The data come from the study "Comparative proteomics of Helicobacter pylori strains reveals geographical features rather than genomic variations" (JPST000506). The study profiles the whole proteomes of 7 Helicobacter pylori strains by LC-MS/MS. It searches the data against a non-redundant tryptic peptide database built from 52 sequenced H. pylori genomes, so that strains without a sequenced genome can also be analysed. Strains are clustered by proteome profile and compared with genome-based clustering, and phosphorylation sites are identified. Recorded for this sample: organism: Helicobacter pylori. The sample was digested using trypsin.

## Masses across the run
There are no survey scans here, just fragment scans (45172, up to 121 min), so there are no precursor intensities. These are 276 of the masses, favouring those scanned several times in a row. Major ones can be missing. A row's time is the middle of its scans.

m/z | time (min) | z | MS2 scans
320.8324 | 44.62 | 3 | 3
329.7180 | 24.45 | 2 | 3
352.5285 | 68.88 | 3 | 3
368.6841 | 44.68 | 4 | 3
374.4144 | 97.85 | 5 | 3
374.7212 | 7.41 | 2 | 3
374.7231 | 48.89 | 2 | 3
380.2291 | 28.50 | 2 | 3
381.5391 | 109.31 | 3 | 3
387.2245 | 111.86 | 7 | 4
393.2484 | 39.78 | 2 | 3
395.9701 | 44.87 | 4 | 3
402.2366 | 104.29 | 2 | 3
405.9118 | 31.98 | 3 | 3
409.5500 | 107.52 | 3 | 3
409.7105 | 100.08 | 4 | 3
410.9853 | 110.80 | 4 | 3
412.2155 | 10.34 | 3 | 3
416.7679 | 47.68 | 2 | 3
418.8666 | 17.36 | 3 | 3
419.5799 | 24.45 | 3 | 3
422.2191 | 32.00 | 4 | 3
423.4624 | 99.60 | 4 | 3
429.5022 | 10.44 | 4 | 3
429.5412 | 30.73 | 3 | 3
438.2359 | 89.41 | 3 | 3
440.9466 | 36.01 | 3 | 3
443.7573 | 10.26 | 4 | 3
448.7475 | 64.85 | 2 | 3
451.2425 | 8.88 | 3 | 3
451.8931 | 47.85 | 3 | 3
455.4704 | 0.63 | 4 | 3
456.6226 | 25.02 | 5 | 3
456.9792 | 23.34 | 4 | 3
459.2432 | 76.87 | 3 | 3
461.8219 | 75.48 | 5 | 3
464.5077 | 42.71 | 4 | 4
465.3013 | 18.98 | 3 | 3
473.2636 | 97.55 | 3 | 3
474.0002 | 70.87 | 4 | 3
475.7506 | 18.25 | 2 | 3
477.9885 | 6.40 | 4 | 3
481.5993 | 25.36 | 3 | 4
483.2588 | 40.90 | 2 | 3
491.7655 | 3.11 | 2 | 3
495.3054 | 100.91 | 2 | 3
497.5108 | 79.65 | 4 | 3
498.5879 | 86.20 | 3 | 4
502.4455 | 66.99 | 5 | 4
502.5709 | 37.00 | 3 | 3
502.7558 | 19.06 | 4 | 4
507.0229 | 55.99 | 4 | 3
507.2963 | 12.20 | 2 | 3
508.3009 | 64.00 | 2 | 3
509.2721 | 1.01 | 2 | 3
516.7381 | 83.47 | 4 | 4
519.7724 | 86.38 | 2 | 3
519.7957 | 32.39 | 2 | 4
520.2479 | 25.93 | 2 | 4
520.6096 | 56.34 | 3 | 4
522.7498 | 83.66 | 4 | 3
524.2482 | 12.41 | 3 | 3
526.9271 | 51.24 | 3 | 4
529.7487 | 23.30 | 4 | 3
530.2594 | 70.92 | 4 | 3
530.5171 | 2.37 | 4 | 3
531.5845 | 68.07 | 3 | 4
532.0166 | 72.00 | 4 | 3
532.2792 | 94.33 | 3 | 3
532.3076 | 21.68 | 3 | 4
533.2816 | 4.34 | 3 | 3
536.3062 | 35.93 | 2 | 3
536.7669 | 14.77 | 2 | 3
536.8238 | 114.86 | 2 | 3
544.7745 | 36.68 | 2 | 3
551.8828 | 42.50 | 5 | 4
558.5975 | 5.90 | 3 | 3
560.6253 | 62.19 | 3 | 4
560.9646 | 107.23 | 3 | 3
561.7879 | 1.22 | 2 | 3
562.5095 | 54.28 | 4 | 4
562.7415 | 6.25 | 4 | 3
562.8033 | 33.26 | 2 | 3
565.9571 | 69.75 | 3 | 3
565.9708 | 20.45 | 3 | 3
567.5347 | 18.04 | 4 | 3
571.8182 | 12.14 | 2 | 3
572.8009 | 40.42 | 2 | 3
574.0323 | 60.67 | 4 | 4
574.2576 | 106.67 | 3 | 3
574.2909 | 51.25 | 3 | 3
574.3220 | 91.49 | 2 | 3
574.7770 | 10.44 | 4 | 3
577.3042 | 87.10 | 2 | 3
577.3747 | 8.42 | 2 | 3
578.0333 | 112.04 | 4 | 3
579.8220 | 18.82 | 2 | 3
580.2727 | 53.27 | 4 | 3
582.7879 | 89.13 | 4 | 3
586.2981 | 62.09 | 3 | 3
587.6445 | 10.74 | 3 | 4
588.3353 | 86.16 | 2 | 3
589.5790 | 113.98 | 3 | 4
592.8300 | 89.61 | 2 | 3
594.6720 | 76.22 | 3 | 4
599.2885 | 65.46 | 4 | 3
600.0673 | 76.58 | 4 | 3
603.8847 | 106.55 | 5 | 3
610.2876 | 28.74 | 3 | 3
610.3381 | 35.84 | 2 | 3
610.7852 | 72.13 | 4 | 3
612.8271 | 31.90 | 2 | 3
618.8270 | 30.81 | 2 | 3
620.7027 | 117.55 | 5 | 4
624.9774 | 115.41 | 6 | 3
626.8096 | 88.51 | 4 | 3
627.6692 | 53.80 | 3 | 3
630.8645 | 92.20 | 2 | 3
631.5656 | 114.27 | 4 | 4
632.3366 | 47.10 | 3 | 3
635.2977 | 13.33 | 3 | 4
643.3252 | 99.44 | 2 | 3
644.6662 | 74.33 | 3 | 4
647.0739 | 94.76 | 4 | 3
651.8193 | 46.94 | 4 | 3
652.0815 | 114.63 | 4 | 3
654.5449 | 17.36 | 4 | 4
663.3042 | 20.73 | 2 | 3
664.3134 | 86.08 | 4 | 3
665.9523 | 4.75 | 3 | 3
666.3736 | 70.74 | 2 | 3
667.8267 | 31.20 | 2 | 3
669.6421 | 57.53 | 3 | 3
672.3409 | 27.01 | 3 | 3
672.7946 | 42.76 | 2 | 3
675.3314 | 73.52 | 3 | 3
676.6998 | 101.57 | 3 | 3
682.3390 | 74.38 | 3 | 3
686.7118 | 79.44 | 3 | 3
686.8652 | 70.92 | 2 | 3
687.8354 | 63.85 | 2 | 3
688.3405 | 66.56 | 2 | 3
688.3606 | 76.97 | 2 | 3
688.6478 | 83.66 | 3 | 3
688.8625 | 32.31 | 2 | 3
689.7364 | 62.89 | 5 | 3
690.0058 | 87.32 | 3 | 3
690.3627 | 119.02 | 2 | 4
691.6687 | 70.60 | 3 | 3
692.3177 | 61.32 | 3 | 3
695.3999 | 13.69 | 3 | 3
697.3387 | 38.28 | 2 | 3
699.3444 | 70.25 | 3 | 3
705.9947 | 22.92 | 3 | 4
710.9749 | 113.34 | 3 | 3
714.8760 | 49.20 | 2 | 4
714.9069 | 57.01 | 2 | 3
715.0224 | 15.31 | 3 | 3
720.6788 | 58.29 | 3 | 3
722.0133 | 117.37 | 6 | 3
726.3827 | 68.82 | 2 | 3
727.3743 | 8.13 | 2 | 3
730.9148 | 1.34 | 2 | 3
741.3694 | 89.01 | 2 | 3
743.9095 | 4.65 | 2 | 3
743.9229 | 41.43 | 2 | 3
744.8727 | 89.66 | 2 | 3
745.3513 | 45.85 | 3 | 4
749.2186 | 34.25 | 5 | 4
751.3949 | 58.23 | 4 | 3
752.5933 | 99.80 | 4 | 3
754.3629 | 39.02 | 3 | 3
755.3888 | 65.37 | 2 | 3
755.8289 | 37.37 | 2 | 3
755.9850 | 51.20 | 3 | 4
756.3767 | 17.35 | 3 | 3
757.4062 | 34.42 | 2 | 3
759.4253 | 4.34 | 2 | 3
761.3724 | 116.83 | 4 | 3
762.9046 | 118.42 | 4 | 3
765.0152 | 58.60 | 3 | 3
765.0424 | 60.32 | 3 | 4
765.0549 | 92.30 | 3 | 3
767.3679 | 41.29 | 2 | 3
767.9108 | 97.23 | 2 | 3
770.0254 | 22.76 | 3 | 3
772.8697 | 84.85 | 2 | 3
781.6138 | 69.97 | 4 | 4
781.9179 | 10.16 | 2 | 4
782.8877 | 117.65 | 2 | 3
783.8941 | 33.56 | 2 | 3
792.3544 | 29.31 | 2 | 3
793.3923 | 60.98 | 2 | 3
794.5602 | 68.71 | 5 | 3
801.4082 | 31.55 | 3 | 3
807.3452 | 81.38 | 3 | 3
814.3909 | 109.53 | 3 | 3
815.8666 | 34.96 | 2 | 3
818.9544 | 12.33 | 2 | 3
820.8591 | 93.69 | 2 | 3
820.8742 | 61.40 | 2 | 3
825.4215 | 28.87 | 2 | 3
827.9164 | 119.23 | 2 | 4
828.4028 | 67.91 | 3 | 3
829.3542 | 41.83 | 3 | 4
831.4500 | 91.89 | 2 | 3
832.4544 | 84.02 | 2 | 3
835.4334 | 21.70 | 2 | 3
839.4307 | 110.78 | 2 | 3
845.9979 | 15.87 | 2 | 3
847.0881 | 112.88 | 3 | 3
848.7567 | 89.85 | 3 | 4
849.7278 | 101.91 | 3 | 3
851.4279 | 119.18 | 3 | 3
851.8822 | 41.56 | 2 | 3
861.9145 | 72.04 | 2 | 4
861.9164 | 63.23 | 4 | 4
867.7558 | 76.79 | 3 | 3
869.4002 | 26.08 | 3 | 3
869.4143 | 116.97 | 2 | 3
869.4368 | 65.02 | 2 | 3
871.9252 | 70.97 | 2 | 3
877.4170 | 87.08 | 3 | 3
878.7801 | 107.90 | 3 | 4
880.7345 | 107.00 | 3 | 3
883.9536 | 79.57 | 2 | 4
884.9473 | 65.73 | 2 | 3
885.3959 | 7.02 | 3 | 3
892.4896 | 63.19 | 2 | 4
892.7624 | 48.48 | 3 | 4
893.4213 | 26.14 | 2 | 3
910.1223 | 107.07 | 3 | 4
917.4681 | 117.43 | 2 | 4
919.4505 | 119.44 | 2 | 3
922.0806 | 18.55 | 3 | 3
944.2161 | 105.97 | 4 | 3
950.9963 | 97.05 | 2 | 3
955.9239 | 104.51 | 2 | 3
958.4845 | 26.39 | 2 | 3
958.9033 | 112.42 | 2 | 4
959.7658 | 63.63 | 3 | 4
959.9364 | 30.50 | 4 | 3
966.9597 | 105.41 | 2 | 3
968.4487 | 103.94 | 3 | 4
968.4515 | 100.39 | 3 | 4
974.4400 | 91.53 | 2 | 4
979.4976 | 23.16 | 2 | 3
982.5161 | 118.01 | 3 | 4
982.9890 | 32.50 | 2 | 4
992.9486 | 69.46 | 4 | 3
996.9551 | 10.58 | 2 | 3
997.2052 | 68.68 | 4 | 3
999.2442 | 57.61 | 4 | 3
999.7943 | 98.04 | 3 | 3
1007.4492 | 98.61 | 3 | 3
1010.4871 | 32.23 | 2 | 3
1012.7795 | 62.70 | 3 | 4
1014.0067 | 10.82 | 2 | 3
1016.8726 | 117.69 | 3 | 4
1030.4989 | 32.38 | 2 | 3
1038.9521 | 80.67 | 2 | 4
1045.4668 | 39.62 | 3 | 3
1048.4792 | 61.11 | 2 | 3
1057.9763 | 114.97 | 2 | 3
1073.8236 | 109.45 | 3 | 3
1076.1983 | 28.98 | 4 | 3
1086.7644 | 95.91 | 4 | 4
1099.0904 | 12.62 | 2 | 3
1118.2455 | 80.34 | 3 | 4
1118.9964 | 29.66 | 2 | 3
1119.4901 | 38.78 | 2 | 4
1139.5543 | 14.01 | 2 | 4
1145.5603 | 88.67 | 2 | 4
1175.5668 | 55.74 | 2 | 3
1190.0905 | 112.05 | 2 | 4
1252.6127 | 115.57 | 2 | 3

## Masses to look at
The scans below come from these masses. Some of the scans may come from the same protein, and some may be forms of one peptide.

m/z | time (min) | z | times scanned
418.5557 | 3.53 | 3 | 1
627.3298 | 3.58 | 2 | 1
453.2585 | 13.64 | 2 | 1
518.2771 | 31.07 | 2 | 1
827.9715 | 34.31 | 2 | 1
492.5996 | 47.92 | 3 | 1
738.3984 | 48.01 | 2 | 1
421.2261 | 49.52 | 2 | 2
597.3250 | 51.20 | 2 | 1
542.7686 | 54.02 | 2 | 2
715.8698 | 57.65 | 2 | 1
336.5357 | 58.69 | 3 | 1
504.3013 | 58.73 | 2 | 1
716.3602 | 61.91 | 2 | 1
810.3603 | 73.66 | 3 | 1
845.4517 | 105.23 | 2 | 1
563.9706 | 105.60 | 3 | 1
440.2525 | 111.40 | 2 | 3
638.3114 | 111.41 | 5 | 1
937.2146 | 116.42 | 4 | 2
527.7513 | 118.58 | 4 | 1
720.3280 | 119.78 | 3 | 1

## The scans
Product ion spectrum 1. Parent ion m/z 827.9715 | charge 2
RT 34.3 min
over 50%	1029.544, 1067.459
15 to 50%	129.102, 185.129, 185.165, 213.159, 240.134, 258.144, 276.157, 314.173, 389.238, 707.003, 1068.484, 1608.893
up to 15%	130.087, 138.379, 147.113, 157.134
Top candidate: ALEAIKGENNLILEK (highly likely)
From: Polyprenyl synthetase (AA973_01185, A0A1A9H939)
Peak labels: 129.102 [y1-H2O]; 130.087 [y1-NH3]; 147.113 [y1]; 157.134 [a2]; 185.129 [b2]; 258.144 [y2-H2O]; 276.157 [y2]; 314.173 [b3]; 389.238 [y3]; 1029.544 [y9]

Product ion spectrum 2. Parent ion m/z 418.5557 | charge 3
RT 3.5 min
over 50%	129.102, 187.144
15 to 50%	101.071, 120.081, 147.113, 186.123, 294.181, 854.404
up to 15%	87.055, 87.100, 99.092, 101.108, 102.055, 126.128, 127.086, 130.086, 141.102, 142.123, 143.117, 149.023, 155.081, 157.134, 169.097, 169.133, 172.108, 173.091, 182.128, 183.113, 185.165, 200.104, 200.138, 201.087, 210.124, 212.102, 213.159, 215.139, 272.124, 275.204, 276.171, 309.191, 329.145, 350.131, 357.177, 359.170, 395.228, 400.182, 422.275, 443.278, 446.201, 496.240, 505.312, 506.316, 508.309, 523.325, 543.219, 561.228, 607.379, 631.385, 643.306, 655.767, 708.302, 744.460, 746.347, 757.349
Top candidate: TLGKPNFSDFK (almost certain)
From: Polyprenyl synthetase (AA973_01185, A0A1A9H939)
Peak labels: 87.055 [imm N]; 101.108 [imm K]; 120.081 [imm F]; 129.102 [y1-H2O]; 130.086 [y1-NH3]; 147.113 [y1]; 187.144 [a2]; 215.139 [b2]; 276.171 [y2-H2O]; 294.181 [y2]; 350.131 [int FSD]; 359.170 [int PNF]; 446.201 [int PNFS]; 496.240 [y4]; 561.228 [int PNFSD]; 643.306 [y5]; 708.302 [int PNFSDF]; 757.349 [y6]; 854.404 [y7]

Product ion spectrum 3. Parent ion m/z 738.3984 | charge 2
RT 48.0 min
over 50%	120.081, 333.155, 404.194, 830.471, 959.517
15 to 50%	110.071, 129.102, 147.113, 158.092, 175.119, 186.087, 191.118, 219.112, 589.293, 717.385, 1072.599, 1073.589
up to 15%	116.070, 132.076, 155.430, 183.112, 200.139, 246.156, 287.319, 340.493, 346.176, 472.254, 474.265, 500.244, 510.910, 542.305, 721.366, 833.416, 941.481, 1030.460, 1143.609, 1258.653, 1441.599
Top candidate: AFNAIELKDEVAR (almost certain)
From: Quinolinate synthase (nadA, A0A377RYS7)
Peak labels: 120.081 [imm F]; 158.092 [y1-NH3]; 175.119 [y1]; 186.087 [int NA]; 191.118 [a2]; 219.112 [b2]; 246.156 [y2]; 333.155 [b3]; 404.194 [b4]; 474.265 [y4]; 589.293 [y5]; 717.385 [y6]; 830.471 [y7]; 959.517 [y8]; 1072.599 [y9]

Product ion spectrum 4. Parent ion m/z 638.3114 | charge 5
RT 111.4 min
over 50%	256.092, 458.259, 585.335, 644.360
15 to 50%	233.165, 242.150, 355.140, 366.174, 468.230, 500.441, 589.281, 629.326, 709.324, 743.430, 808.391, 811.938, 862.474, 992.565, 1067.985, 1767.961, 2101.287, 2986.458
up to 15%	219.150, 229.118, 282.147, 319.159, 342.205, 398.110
Top candidate: unidentified

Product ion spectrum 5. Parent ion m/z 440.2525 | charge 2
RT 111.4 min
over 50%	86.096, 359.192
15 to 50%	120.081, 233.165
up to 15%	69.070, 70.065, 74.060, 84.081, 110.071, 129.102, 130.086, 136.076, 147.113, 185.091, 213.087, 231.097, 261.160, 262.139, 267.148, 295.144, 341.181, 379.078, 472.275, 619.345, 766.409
Top candidate: IFFLPDK (almost certain)
From: Quinolinate synthase (nadA, A0A377RYS7)
Peak labels: 70.065 [imm P]; 84.081 [imm K-NH3]; 86.096 [imm L/I]; 120.081 [imm F]; 129.102 [y1-H2O]; 130.086 [y1-NH3]; 147.113 [y1]; 185.091 [int PD-CO]; 213.087 [int PD]; 233.165 [a2]; 261.160 [b2]; 262.139 [y2]; 267.148 [int FF-CO]; 295.144 [int FF]; 341.181 [y3-H2O]; 359.192 [y3]; 472.275 [y4]; 619.345 [y5]; 766.409 [y6]

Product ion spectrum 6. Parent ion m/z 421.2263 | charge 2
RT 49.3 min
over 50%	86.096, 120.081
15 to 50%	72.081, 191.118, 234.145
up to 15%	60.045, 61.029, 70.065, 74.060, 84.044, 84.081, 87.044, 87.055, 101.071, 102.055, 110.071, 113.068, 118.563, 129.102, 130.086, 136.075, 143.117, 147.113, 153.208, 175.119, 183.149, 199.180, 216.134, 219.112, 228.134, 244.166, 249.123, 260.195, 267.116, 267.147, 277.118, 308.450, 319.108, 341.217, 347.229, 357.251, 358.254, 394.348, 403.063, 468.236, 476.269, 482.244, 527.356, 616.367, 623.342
Top candidate: AFFELSK (almost certain)
From: Polyprenyl synthetase (AA973_01185, A0A1A9H939)
Peak labels: 60.045 [imm S]; 84.044 [imm E-H2O]; 84.081 [imm K-NH3]; 86.096 [imm L/I]; 102.055 [imm E]; 120.081 [imm F]; 129.102 [y1-H2O]; 130.086 [y1-NH3]; 147.113 [y1]; 191.118 [a2]; 216.134 [y2-H2O]; 219.112 [b2]; 234.145 [y2]; 249.123 [int FE-CO]; 277.118 [int FE]; 347.229 [y3]; 476.269 [y4]; 623.342 [y5]

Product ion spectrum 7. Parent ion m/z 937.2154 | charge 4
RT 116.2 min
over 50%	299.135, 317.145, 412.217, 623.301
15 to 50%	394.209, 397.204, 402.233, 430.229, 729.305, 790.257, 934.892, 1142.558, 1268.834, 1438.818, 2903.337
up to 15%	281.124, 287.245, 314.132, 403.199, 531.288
Top candidate: unknown

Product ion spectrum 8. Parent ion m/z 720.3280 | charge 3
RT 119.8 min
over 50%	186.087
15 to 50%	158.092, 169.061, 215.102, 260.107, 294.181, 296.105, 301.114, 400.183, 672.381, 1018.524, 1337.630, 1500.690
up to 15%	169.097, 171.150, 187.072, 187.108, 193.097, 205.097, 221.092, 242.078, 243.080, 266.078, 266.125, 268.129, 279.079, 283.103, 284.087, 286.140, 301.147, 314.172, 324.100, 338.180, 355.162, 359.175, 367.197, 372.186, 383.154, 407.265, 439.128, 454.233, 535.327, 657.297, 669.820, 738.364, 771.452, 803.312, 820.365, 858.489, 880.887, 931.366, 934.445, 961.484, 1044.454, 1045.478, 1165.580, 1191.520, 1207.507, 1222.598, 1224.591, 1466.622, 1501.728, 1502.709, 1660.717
Top candidate: NADVVC(cam)YN(deam)GFC(cam)SVHQLFK (almost certain)
From: Quinolinate synthase (nadA, A0A377RYS7)
Peak labels: 158.092 [a2]; 169.061 [b2-NH3]; 169.097 [int SV-H2O]; 186.087 [b2]; 187.072 [int AD]; 187.108 [int SV]; 205.097 [int GF]; 215.102 [int DV]; 260.107 [int VC(cam)]; 266.125 [int HQ]; 283.103 [b3-H2O]; 284.087 [b3-NH3]; 286.140 [int ADV]; 294.181 [y2]; 296.105 [int C(cam)Y-CO]; 301.114 [b3]; 314.172 [int DVV]; 324.100 [int C(cam)Y]; 359.175 [int VVC(cam)]; 372.186 [a4]; 383.154 [b4-NH3]; 400.183 [b4]; 407.265 [y3]; 439.128 [int C(cam)YN(deam)]; 535.327 [y4]; 672.381 [y5]; 771.452 [y6]; 858.489 [y7]; 1018.524 [y8]; 1165.580 [y9]; 1222.598 [y10]; 1337.630 [y11]; 1500.690 [y12]; 1660.717 [y13]

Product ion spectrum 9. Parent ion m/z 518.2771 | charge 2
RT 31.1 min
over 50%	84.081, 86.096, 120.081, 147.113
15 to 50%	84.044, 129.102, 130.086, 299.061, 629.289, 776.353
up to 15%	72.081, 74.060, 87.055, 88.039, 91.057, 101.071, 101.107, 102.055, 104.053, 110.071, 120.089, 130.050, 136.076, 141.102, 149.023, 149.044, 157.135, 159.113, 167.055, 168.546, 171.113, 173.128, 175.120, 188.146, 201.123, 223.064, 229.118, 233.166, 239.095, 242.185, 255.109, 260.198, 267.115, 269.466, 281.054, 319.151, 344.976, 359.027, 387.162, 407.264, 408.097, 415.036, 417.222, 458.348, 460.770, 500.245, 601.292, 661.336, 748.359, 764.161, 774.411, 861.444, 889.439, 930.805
Top candidate: EVREDFLK (less likely)
From: Apea-like HEPN domain-containing protein (BB451_03310, A0AB73RV04), if the peptide is right
Peak labels: 72.081 [imm V]; 84.044 [imm E-H2O]; 84.081 [imm K-NH3]; 86.096 [imm L/I]; 88.039 [imm D]; 101.107 [imm K]; 102.055 [a1]; 120.081 [imm F]; 129.102 [y1-H2O]; 130.086 [y1-NH3]; 147.113 [y1]; 201.123 [a2]; 229.118 [b2]; 242.185 [y2-H2O]; 260.198 [y2]; 407.264 [y3]; 500.245 [int VRED]; 601.292 [a5]; 629.289 [b5]; 748.359 [a6]; 776.353 [b6]; 861.444 [a7]; 889.439 [b7]

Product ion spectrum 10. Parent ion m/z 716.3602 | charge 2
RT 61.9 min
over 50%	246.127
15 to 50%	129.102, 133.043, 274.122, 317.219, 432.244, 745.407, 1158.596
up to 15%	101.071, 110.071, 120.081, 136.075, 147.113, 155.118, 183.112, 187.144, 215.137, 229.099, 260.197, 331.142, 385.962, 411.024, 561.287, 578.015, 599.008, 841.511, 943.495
Top candidate: C(cam)LGENLALEN(deam)GLK (almost certain)
From: Quinolinate synthase (nadA, A0A377RYS7)
Peak labels: 129.102 [y1-H2O]; 133.043 [a1]; 147.113 [y1]; 246.127 [a2]; 260.197 [y2]; 274.122 [b2]; 317.219 [y3]; 331.142 [b3]; 432.244 [y4]; 561.287 [y5]; 745.407 [y7]; 1158.596 [y11]

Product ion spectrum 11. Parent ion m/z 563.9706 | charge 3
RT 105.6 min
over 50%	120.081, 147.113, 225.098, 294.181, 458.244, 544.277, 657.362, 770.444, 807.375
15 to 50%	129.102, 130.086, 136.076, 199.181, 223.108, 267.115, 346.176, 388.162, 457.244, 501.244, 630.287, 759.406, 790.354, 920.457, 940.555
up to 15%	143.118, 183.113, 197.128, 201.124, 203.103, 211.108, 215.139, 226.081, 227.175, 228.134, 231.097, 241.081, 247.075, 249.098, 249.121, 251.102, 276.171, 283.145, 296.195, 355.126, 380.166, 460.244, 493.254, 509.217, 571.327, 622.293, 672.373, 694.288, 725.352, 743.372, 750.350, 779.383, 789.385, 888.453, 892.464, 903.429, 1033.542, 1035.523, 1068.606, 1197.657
Top candidate: LNQHEQGLLISYFK (almost certain)
From: Polyprenyl synthetase (AA973_01185, A0A1A9H939)
Peak labels: 120.081 [imm F]; 129.102 [y1-H2O]; 130.086 [y1-NH3]; 136.076 [imm Y]; 147.113 [y1]; 183.113 [int IS-H2O]; 199.181 [int LL-CO]; 201.124 [int IS]; 211.108 [b2-NH3]; 223.108 [int SY-CO]; 227.175 [int LL]; 228.134 [b2]; 251.102 [int SY]; 276.171 [y2-H2O]; 294.181 [y2]; 380.166 [int NQH]; 457.244 [y3]; 493.254 [b4]; 544.277 [y4]; 622.293 [b5]; 657.362 [y5]; 750.350 [b6]; 770.444 [y6]; 779.383 [a7]; 790.354 [b7-NH3]; 807.375 [b7]; 892.464 [a8]; 903.429 [b8-NH3]; 920.457 [b8]; 940.555 [y8]; 1033.542 [b9]; 1068.606 [y9]; 1197.657 [y10]

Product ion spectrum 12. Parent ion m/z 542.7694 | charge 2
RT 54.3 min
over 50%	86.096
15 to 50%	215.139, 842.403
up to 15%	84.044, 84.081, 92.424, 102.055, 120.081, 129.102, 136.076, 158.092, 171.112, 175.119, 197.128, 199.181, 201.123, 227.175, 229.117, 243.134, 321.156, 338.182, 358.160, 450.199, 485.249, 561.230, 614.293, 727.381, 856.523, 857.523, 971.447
Top candidate: LEDIEFYR (almost certain)
From: Quinolinate synthase (nadA, A0A377RYS7)
Peak labels: 84.044 [imm E-H2O]; 86.096 [imm L/I]; 102.055 [imm E]; 120.081 [imm F]; 136.076 [imm Y]; 158.092 [y1-NH3]; 175.119 [y1]; 201.123 [int DI-CO]; 215.139 [a2]; 229.117 [int DI]; 243.134 [b2]; 321.156 [y2-NH3]; 338.182 [y2]; 358.160 [b3]; 485.249 [y3]; 614.293 [y4]; 727.381 [y5]; 842.403 [y6]; 971.447 [y7]

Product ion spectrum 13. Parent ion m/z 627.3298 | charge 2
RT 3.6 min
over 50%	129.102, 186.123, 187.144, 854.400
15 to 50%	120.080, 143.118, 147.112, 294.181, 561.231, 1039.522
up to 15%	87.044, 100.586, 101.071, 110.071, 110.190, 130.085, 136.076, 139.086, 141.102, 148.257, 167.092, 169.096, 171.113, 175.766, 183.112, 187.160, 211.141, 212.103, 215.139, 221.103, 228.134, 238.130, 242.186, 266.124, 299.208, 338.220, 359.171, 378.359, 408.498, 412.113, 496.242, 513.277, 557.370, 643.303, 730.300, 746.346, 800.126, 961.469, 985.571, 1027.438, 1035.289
The same neutral mass as scan 2, in a different charge state and at about the same time. Recurring here: that scan's b2, y1, y2, y4, y5 and y7.
Top candidate: TLGKPNFSDFK (almost certain)
From: Polyprenyl synthetase (AA973_01185, A0A1A9H939)
Peak labels: 120.080 [imm F]; 129.102 [y1-H2O]; 130.085 [y1-NH3]; 143.118 [int LG-CO]; 147.112 [y1]; 171.113 [int LG]; 186.123 [int GK]; 187.144 [a2]; 212.103 [int PN]; 215.139 [b2]; 294.181 [y2]; 299.208 [int LGK]; 359.171 [int PNF]; 496.242 [y4]; 561.231 [int PNFSD]; 643.303 [y5]; 854.400 [y7]; 1039.522 [y9]

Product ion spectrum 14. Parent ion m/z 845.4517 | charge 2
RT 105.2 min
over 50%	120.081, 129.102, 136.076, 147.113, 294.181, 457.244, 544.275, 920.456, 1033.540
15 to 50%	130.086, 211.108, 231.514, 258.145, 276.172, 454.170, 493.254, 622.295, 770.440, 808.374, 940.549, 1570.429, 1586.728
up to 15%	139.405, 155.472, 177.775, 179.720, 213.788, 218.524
Same neutral mass as scan 11, at another charge and at about the same time. Recurring here: that scan's b8, b9, y1, y2, y3, y4, y6 and y8.
Top candidate: LNQHEQGLLISYFK (almost certain)
From: Polyprenyl synthetase (AA973_01185, A0A1A9H939)
Peak labels: 120.081 [imm F]; 129.102 [y1-H2O]; 130.086 [y1-NH3]; 136.076 [imm Y]; 147.113 [y1]; 211.108 [b2-NH3]; 276.172 [y2-H2O]; 294.181 [y2]; 457.244 [y3]; 493.254 [b4]; 544.275 [y4]; 622.295 [b5]; 770.440 [y6]; 920.456 [b8]; 940.549 [y8]; 1033.540 [b9]

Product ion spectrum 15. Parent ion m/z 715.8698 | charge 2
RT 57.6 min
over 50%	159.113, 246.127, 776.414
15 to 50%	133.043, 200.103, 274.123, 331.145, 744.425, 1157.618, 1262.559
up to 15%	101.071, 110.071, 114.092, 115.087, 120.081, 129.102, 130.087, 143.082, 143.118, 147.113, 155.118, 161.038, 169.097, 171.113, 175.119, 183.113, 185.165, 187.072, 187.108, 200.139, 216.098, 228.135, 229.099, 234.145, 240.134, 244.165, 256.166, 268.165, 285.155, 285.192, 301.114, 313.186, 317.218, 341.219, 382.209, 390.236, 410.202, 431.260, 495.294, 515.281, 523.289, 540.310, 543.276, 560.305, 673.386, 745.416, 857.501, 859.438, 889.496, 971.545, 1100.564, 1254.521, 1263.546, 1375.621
Compared with scan 10, this peptide measures about 0.98 Da lighter. Shared peaks include that scan's b2, b3, y1 and y3. Shifted by that mass: scan 10's y4 to 431.260, y5 to 560.305, y7 to 744.425, y11 to 1157.618.
Top candidate: C(cam)LGENLALENGLK (almost certain)
From: Quinolinate synthase (nadA, A0A377RYS7)
Peak labels: 129.102 [y1-H2O]; 130.087 [y1-NH3]; 133.043 [a1]; 147.113 [y1]; 246.127 [a2]; 274.123 [b2]; 285.155 [int NGL]; 301.114 [int GEN]; 317.218 [y3]; 331.145 [b3]; 431.260 [y4]; 543.276 [y5-NH3]; 560.305 [y5]; 673.386 [y6]; 744.425 [y7]; 857.501 [y8]; 971.545 [y9]; 1157.618 [y11]
Probable co-eluting peptide: AAGLNLIPTSTGVSK (2+), giving 143.082 [b2]; 200.103 [b3]; 234.145 [y2]; 313.186 [b4]; 390.236 [y4]; 540.310 [b6]; 776.414 [y8]; 889.496 [y9]

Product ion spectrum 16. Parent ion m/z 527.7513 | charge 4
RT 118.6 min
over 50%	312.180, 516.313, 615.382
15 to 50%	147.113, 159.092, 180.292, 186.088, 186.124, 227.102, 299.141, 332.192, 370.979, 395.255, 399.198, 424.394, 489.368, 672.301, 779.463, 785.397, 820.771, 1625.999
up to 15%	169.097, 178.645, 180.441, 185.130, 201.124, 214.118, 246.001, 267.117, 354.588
Top candidate: unassigned

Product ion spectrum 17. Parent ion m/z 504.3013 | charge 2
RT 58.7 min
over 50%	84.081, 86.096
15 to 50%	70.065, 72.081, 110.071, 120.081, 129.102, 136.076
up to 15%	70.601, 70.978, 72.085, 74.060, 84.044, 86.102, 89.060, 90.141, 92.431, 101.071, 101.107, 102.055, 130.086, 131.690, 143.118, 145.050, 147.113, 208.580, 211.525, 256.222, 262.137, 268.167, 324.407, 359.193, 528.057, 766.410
Top candidate: KIFFLPDK (about even)
From: Quinolinate synthase (nadA, A0A377RYS7), if the peptide is right
Peak labels: 70.065 [imm P]; 84.081 [imm K-NH3]; 86.096 [imm L/I]; 101.107 [a1]; 120.081 [imm F]; 129.102 [y1-H2O]; 130.086 [y1-NH3]; 147.113 [y1]; 262.137 [y2]; 359.193 [y3]; 766.410 [y6]

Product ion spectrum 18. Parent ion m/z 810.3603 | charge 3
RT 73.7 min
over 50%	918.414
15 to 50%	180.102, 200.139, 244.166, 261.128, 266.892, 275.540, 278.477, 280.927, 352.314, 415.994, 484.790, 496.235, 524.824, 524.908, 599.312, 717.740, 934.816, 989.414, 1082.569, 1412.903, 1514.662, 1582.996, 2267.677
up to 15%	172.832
Top candidate: no reliable match

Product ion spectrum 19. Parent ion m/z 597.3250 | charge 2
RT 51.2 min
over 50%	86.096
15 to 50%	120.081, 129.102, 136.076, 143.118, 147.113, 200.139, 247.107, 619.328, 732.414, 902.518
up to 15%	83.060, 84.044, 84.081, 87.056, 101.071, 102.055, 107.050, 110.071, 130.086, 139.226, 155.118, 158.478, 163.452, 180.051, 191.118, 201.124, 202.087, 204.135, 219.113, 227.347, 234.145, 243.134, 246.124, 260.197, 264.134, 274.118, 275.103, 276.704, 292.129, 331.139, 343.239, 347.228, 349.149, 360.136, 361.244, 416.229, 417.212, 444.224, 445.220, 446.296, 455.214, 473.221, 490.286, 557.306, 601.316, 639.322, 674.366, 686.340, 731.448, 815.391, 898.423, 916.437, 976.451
Top candidate: QYGIIEETLK (almost certain)
From: Polyprenyl synthetase (AA973_01185, A0A1A9H939)
Peak labels: 84.044 [imm E-H2O]; 84.081 [imm K-NH3]; 86.096 [imm L/I]; 101.071 [a1]; 102.055 [imm E]; 129.102 [y1-H2O]; 130.086 [y1-NH3]; 136.076 [imm Y]; 147.113 [y1]; 243.134 [int IE]; 260.197 [y2]; 264.134 [a2]; 274.118 [b2-H2O]; 275.103 [b2-NH3]; 292.129 [b2]; 331.139 [b3-H2O]; 349.149 [b3]; 361.244 [y3]; 444.224 [b4-H2O]; 473.221 [int IEET]; 490.286 [y4]; 557.306 [b5-H2O]; 601.316 [y5-H2O]; 619.328 [y5]; 732.414 [y6]; 815.391 [b7-H2O]; 902.518 [y8]; 916.437 [b8-H2O]

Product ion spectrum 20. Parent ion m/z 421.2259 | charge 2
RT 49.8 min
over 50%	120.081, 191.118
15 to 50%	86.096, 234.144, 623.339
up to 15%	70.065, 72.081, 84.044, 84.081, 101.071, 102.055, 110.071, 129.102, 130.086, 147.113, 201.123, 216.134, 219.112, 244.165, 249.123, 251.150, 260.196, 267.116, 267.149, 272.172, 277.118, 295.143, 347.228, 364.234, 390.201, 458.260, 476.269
Same precursor as scan 6. Recurring here: that scan's b2, y1, y2, y3, y4 and y5.
Top candidate: AFFELSK (almost certain)
From: Polyprenyl synthetase (AA973_01185, A0A1A9H939)
Peak labels: 84.044 [imm E-H2O]; 84.081 [imm K-NH3]; 86.096 [imm L/I]; 102.055 [imm E]; 120.081 [imm F]; 129.102 [y1-H2O]; 130.086 [y1-NH3]; 147.113 [y1]; 191.118 [a2]; 201.123 [int LS]; 216.134 [y2-H2O]; 219.112 [b2]; 234.144 [y2]; 249.123 [int FE-CO]; 267.149 [int FF-CO]; 277.118 [int FE]; 295.143 [int FF]; 347.228 [y3]; 390.201 [int FEL]; 458.260 [y4-H2O]; 476.269 [y4]; 623.339 [y5]

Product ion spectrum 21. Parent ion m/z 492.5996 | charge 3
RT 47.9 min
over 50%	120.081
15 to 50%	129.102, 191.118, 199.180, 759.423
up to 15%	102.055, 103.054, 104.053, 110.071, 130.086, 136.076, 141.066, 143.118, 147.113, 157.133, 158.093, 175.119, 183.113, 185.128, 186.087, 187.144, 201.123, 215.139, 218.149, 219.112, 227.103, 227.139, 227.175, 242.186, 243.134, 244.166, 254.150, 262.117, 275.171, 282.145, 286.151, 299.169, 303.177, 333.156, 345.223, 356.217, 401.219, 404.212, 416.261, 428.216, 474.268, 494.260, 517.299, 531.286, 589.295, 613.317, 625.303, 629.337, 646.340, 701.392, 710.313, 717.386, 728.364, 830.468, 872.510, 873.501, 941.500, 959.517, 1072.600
Same neutral mass as scan 3, at another charge and at about the same time. The peaks in common include that scan's b3, y1, y4, y5, y6, y7, y8 and y9.
Top candidate: AFNAIELKDEVAR (almost certain)
From: Quinolinate synthase (nadA, A0A377RYS7)
Peak labels: 102.055 [imm E]; 120.081 [imm F]; 157.133 [int AI-CO]; 158.093 [y1-NH3]; 175.119 [y1]; 185.128 [int AI]; 186.087 [int NA]; 191.118 [a2]; 215.139 [int IE-CO]; 219.112 [b2]; 242.186 [int LK]; 243.134 [int IE]; 262.117 [int FN]; 299.169 [int NAI]; 333.156 [b3]; 345.223 [y3]; 356.217 [int IEL]; 428.216 [int NAIE]; 474.268 [y4]; 589.295 [y5]; 629.337 [y11 2+]; 717.386 [y6]; 830.468 [y7]; 941.500 [y8-H2O]; 959.517 [y8]; 1072.600 [y9]
Probable co-eluting peptide: ILLELEGAK (2+), giving 147.113 [y1]; 218.149 [y2]; 227.175 [b2]; 275.171 [y3]; 404.212 [y4]; 517.299 [y5]; 646.340 [y6]; 759.423 [y7]; 872.510 [y8]

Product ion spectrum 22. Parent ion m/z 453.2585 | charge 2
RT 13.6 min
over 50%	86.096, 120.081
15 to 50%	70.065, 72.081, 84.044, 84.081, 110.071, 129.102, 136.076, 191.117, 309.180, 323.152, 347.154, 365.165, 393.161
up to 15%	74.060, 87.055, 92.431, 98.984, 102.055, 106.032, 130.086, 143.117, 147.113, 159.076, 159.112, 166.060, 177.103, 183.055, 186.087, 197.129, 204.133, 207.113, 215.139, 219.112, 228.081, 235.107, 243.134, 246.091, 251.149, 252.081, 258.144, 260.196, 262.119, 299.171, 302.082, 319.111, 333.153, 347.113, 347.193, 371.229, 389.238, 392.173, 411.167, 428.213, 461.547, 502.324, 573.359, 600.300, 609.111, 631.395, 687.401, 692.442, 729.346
Compared with scan 21, this peptide measures about 570.27 Da lighter. The peaks in common include scan 21's b2 and b3. Moved by the same mass: scan 21's y6 to 147.113 (y1 here), y7 to 260.196 (y2 here), y8 to 389.238 (y3 here), y9 to 502.324 (y4 here).
Top candidate: AFNAIELK (almost certain)
From: Quinolinate synthase (nadA, A0A377RYS7)
Peak labels: 84.044 [imm E-H2O]; 84.081 [imm K-NH3]; 86.096 [imm L/I]; 87.055 [imm N]; 102.055 [imm E]; 120.081 [imm F]; 129.102 [y1-H2O]; 130.086 [y1-NH3]; 147.113 [y1]; 191.117 [a2]; 219.112 [b2]; 260.196 [y2]; 299.171 [int NAI]; 333.153 [b3]; 371.229 [y3-H2O]; 389.238 [y3]; 428.213 [int NAIE]; 502.324 [y4]; 573.359 [y5]; 687.401 [y6]

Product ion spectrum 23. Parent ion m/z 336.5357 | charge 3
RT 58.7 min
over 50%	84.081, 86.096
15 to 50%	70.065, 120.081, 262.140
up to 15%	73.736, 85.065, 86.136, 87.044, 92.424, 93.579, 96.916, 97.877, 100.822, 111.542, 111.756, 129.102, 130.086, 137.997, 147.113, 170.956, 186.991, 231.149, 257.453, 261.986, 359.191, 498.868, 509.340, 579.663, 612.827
Top candidate: KIFFLPDK (less likely)
From: Quinolinate synthase (nadA, A0A377RYS7), if the peptide is right
Peak labels: 70.065 [imm P]; 84.081 [imm K-NH3]; 86.096 [imm L/I]; 120.081 [imm F]; 129.102 [y1-H2O]; 130.086 [y1-NH3]; 147.113 [y1]; 262.140 [y2]; 359.191 [y3]

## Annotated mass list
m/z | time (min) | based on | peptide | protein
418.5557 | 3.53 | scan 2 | TLGKPNFSDFK | Polyprenyl synthetase (A0A1A9H939)
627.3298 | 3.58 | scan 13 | TLGKPNFSDFK | Polyprenyl synthetase (A0A1A9H939)
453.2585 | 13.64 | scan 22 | AFNAIELK | nadA
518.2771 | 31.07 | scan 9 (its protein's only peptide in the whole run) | EVREDFLK (only a guess) | Apea-like HEPN domain-containing protein (A0AB73RV04), if the peptide is right (rests on one peptide)
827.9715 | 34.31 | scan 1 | ALEAIKGENNLILEK | Polyprenyl synthetase (A0A1A9H939)
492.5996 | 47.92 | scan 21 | AFNAIELKDEVAR | nadA
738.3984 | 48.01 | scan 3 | AFNAIELKDEVAR | nadA
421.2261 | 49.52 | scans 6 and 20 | AFFELSK | Polyprenyl synthetase (A0A1A9H939)
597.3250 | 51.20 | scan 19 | QYGIIEETLK | Polyprenyl synthetase (A0A1A9H939)
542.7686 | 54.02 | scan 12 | LEDIEFYR | nadA
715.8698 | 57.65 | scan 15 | C(cam)LGENLALENGLK | nadA
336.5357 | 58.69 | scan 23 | KIFFLPDK (only a guess) | nadA, if the peptide is right
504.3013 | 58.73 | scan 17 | KIFFLPDK (only a guess) | nadA, if the peptide is right
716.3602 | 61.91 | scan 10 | C(cam)LGENLALEN(deam)GLK | nadA
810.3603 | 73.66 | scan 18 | unknown | -
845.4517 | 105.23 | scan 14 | LNQHEQGLLISYFK | Polyprenyl synthetase (A0A1A9H939)
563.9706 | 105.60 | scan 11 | LNQHEQGLLISYFK | Polyprenyl synthetase (A0A1A9H939)
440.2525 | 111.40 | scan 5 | IFFLPDK | nadA
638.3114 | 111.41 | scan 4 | unknown | -
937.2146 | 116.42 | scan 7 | unknown | -
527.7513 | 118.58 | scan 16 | unknown | -
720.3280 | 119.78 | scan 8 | NADVVC(cam)YN(deam)GFC(cam)SVHQLFK | nadA

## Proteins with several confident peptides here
- Scans 1, 2, 6, 11, 13, 14, 19 and 20: 5 peptides of Polyprenyl synthetase (AA973_01185, A0A1A9H939). These scans cover residues 112-118, 211-221, 236-249, 265-274 and 283-297 of its 307 residues.
- Scans 3, 5, 8, 10, 12, 15, 21 and 22: 6 peptides of Quinolinate synthase (nadA, A0A377RYS7). These scans cover residues 155-174, 188-213 and 311-323 of its 336 residues. Scans 17 and 23 may belong here too.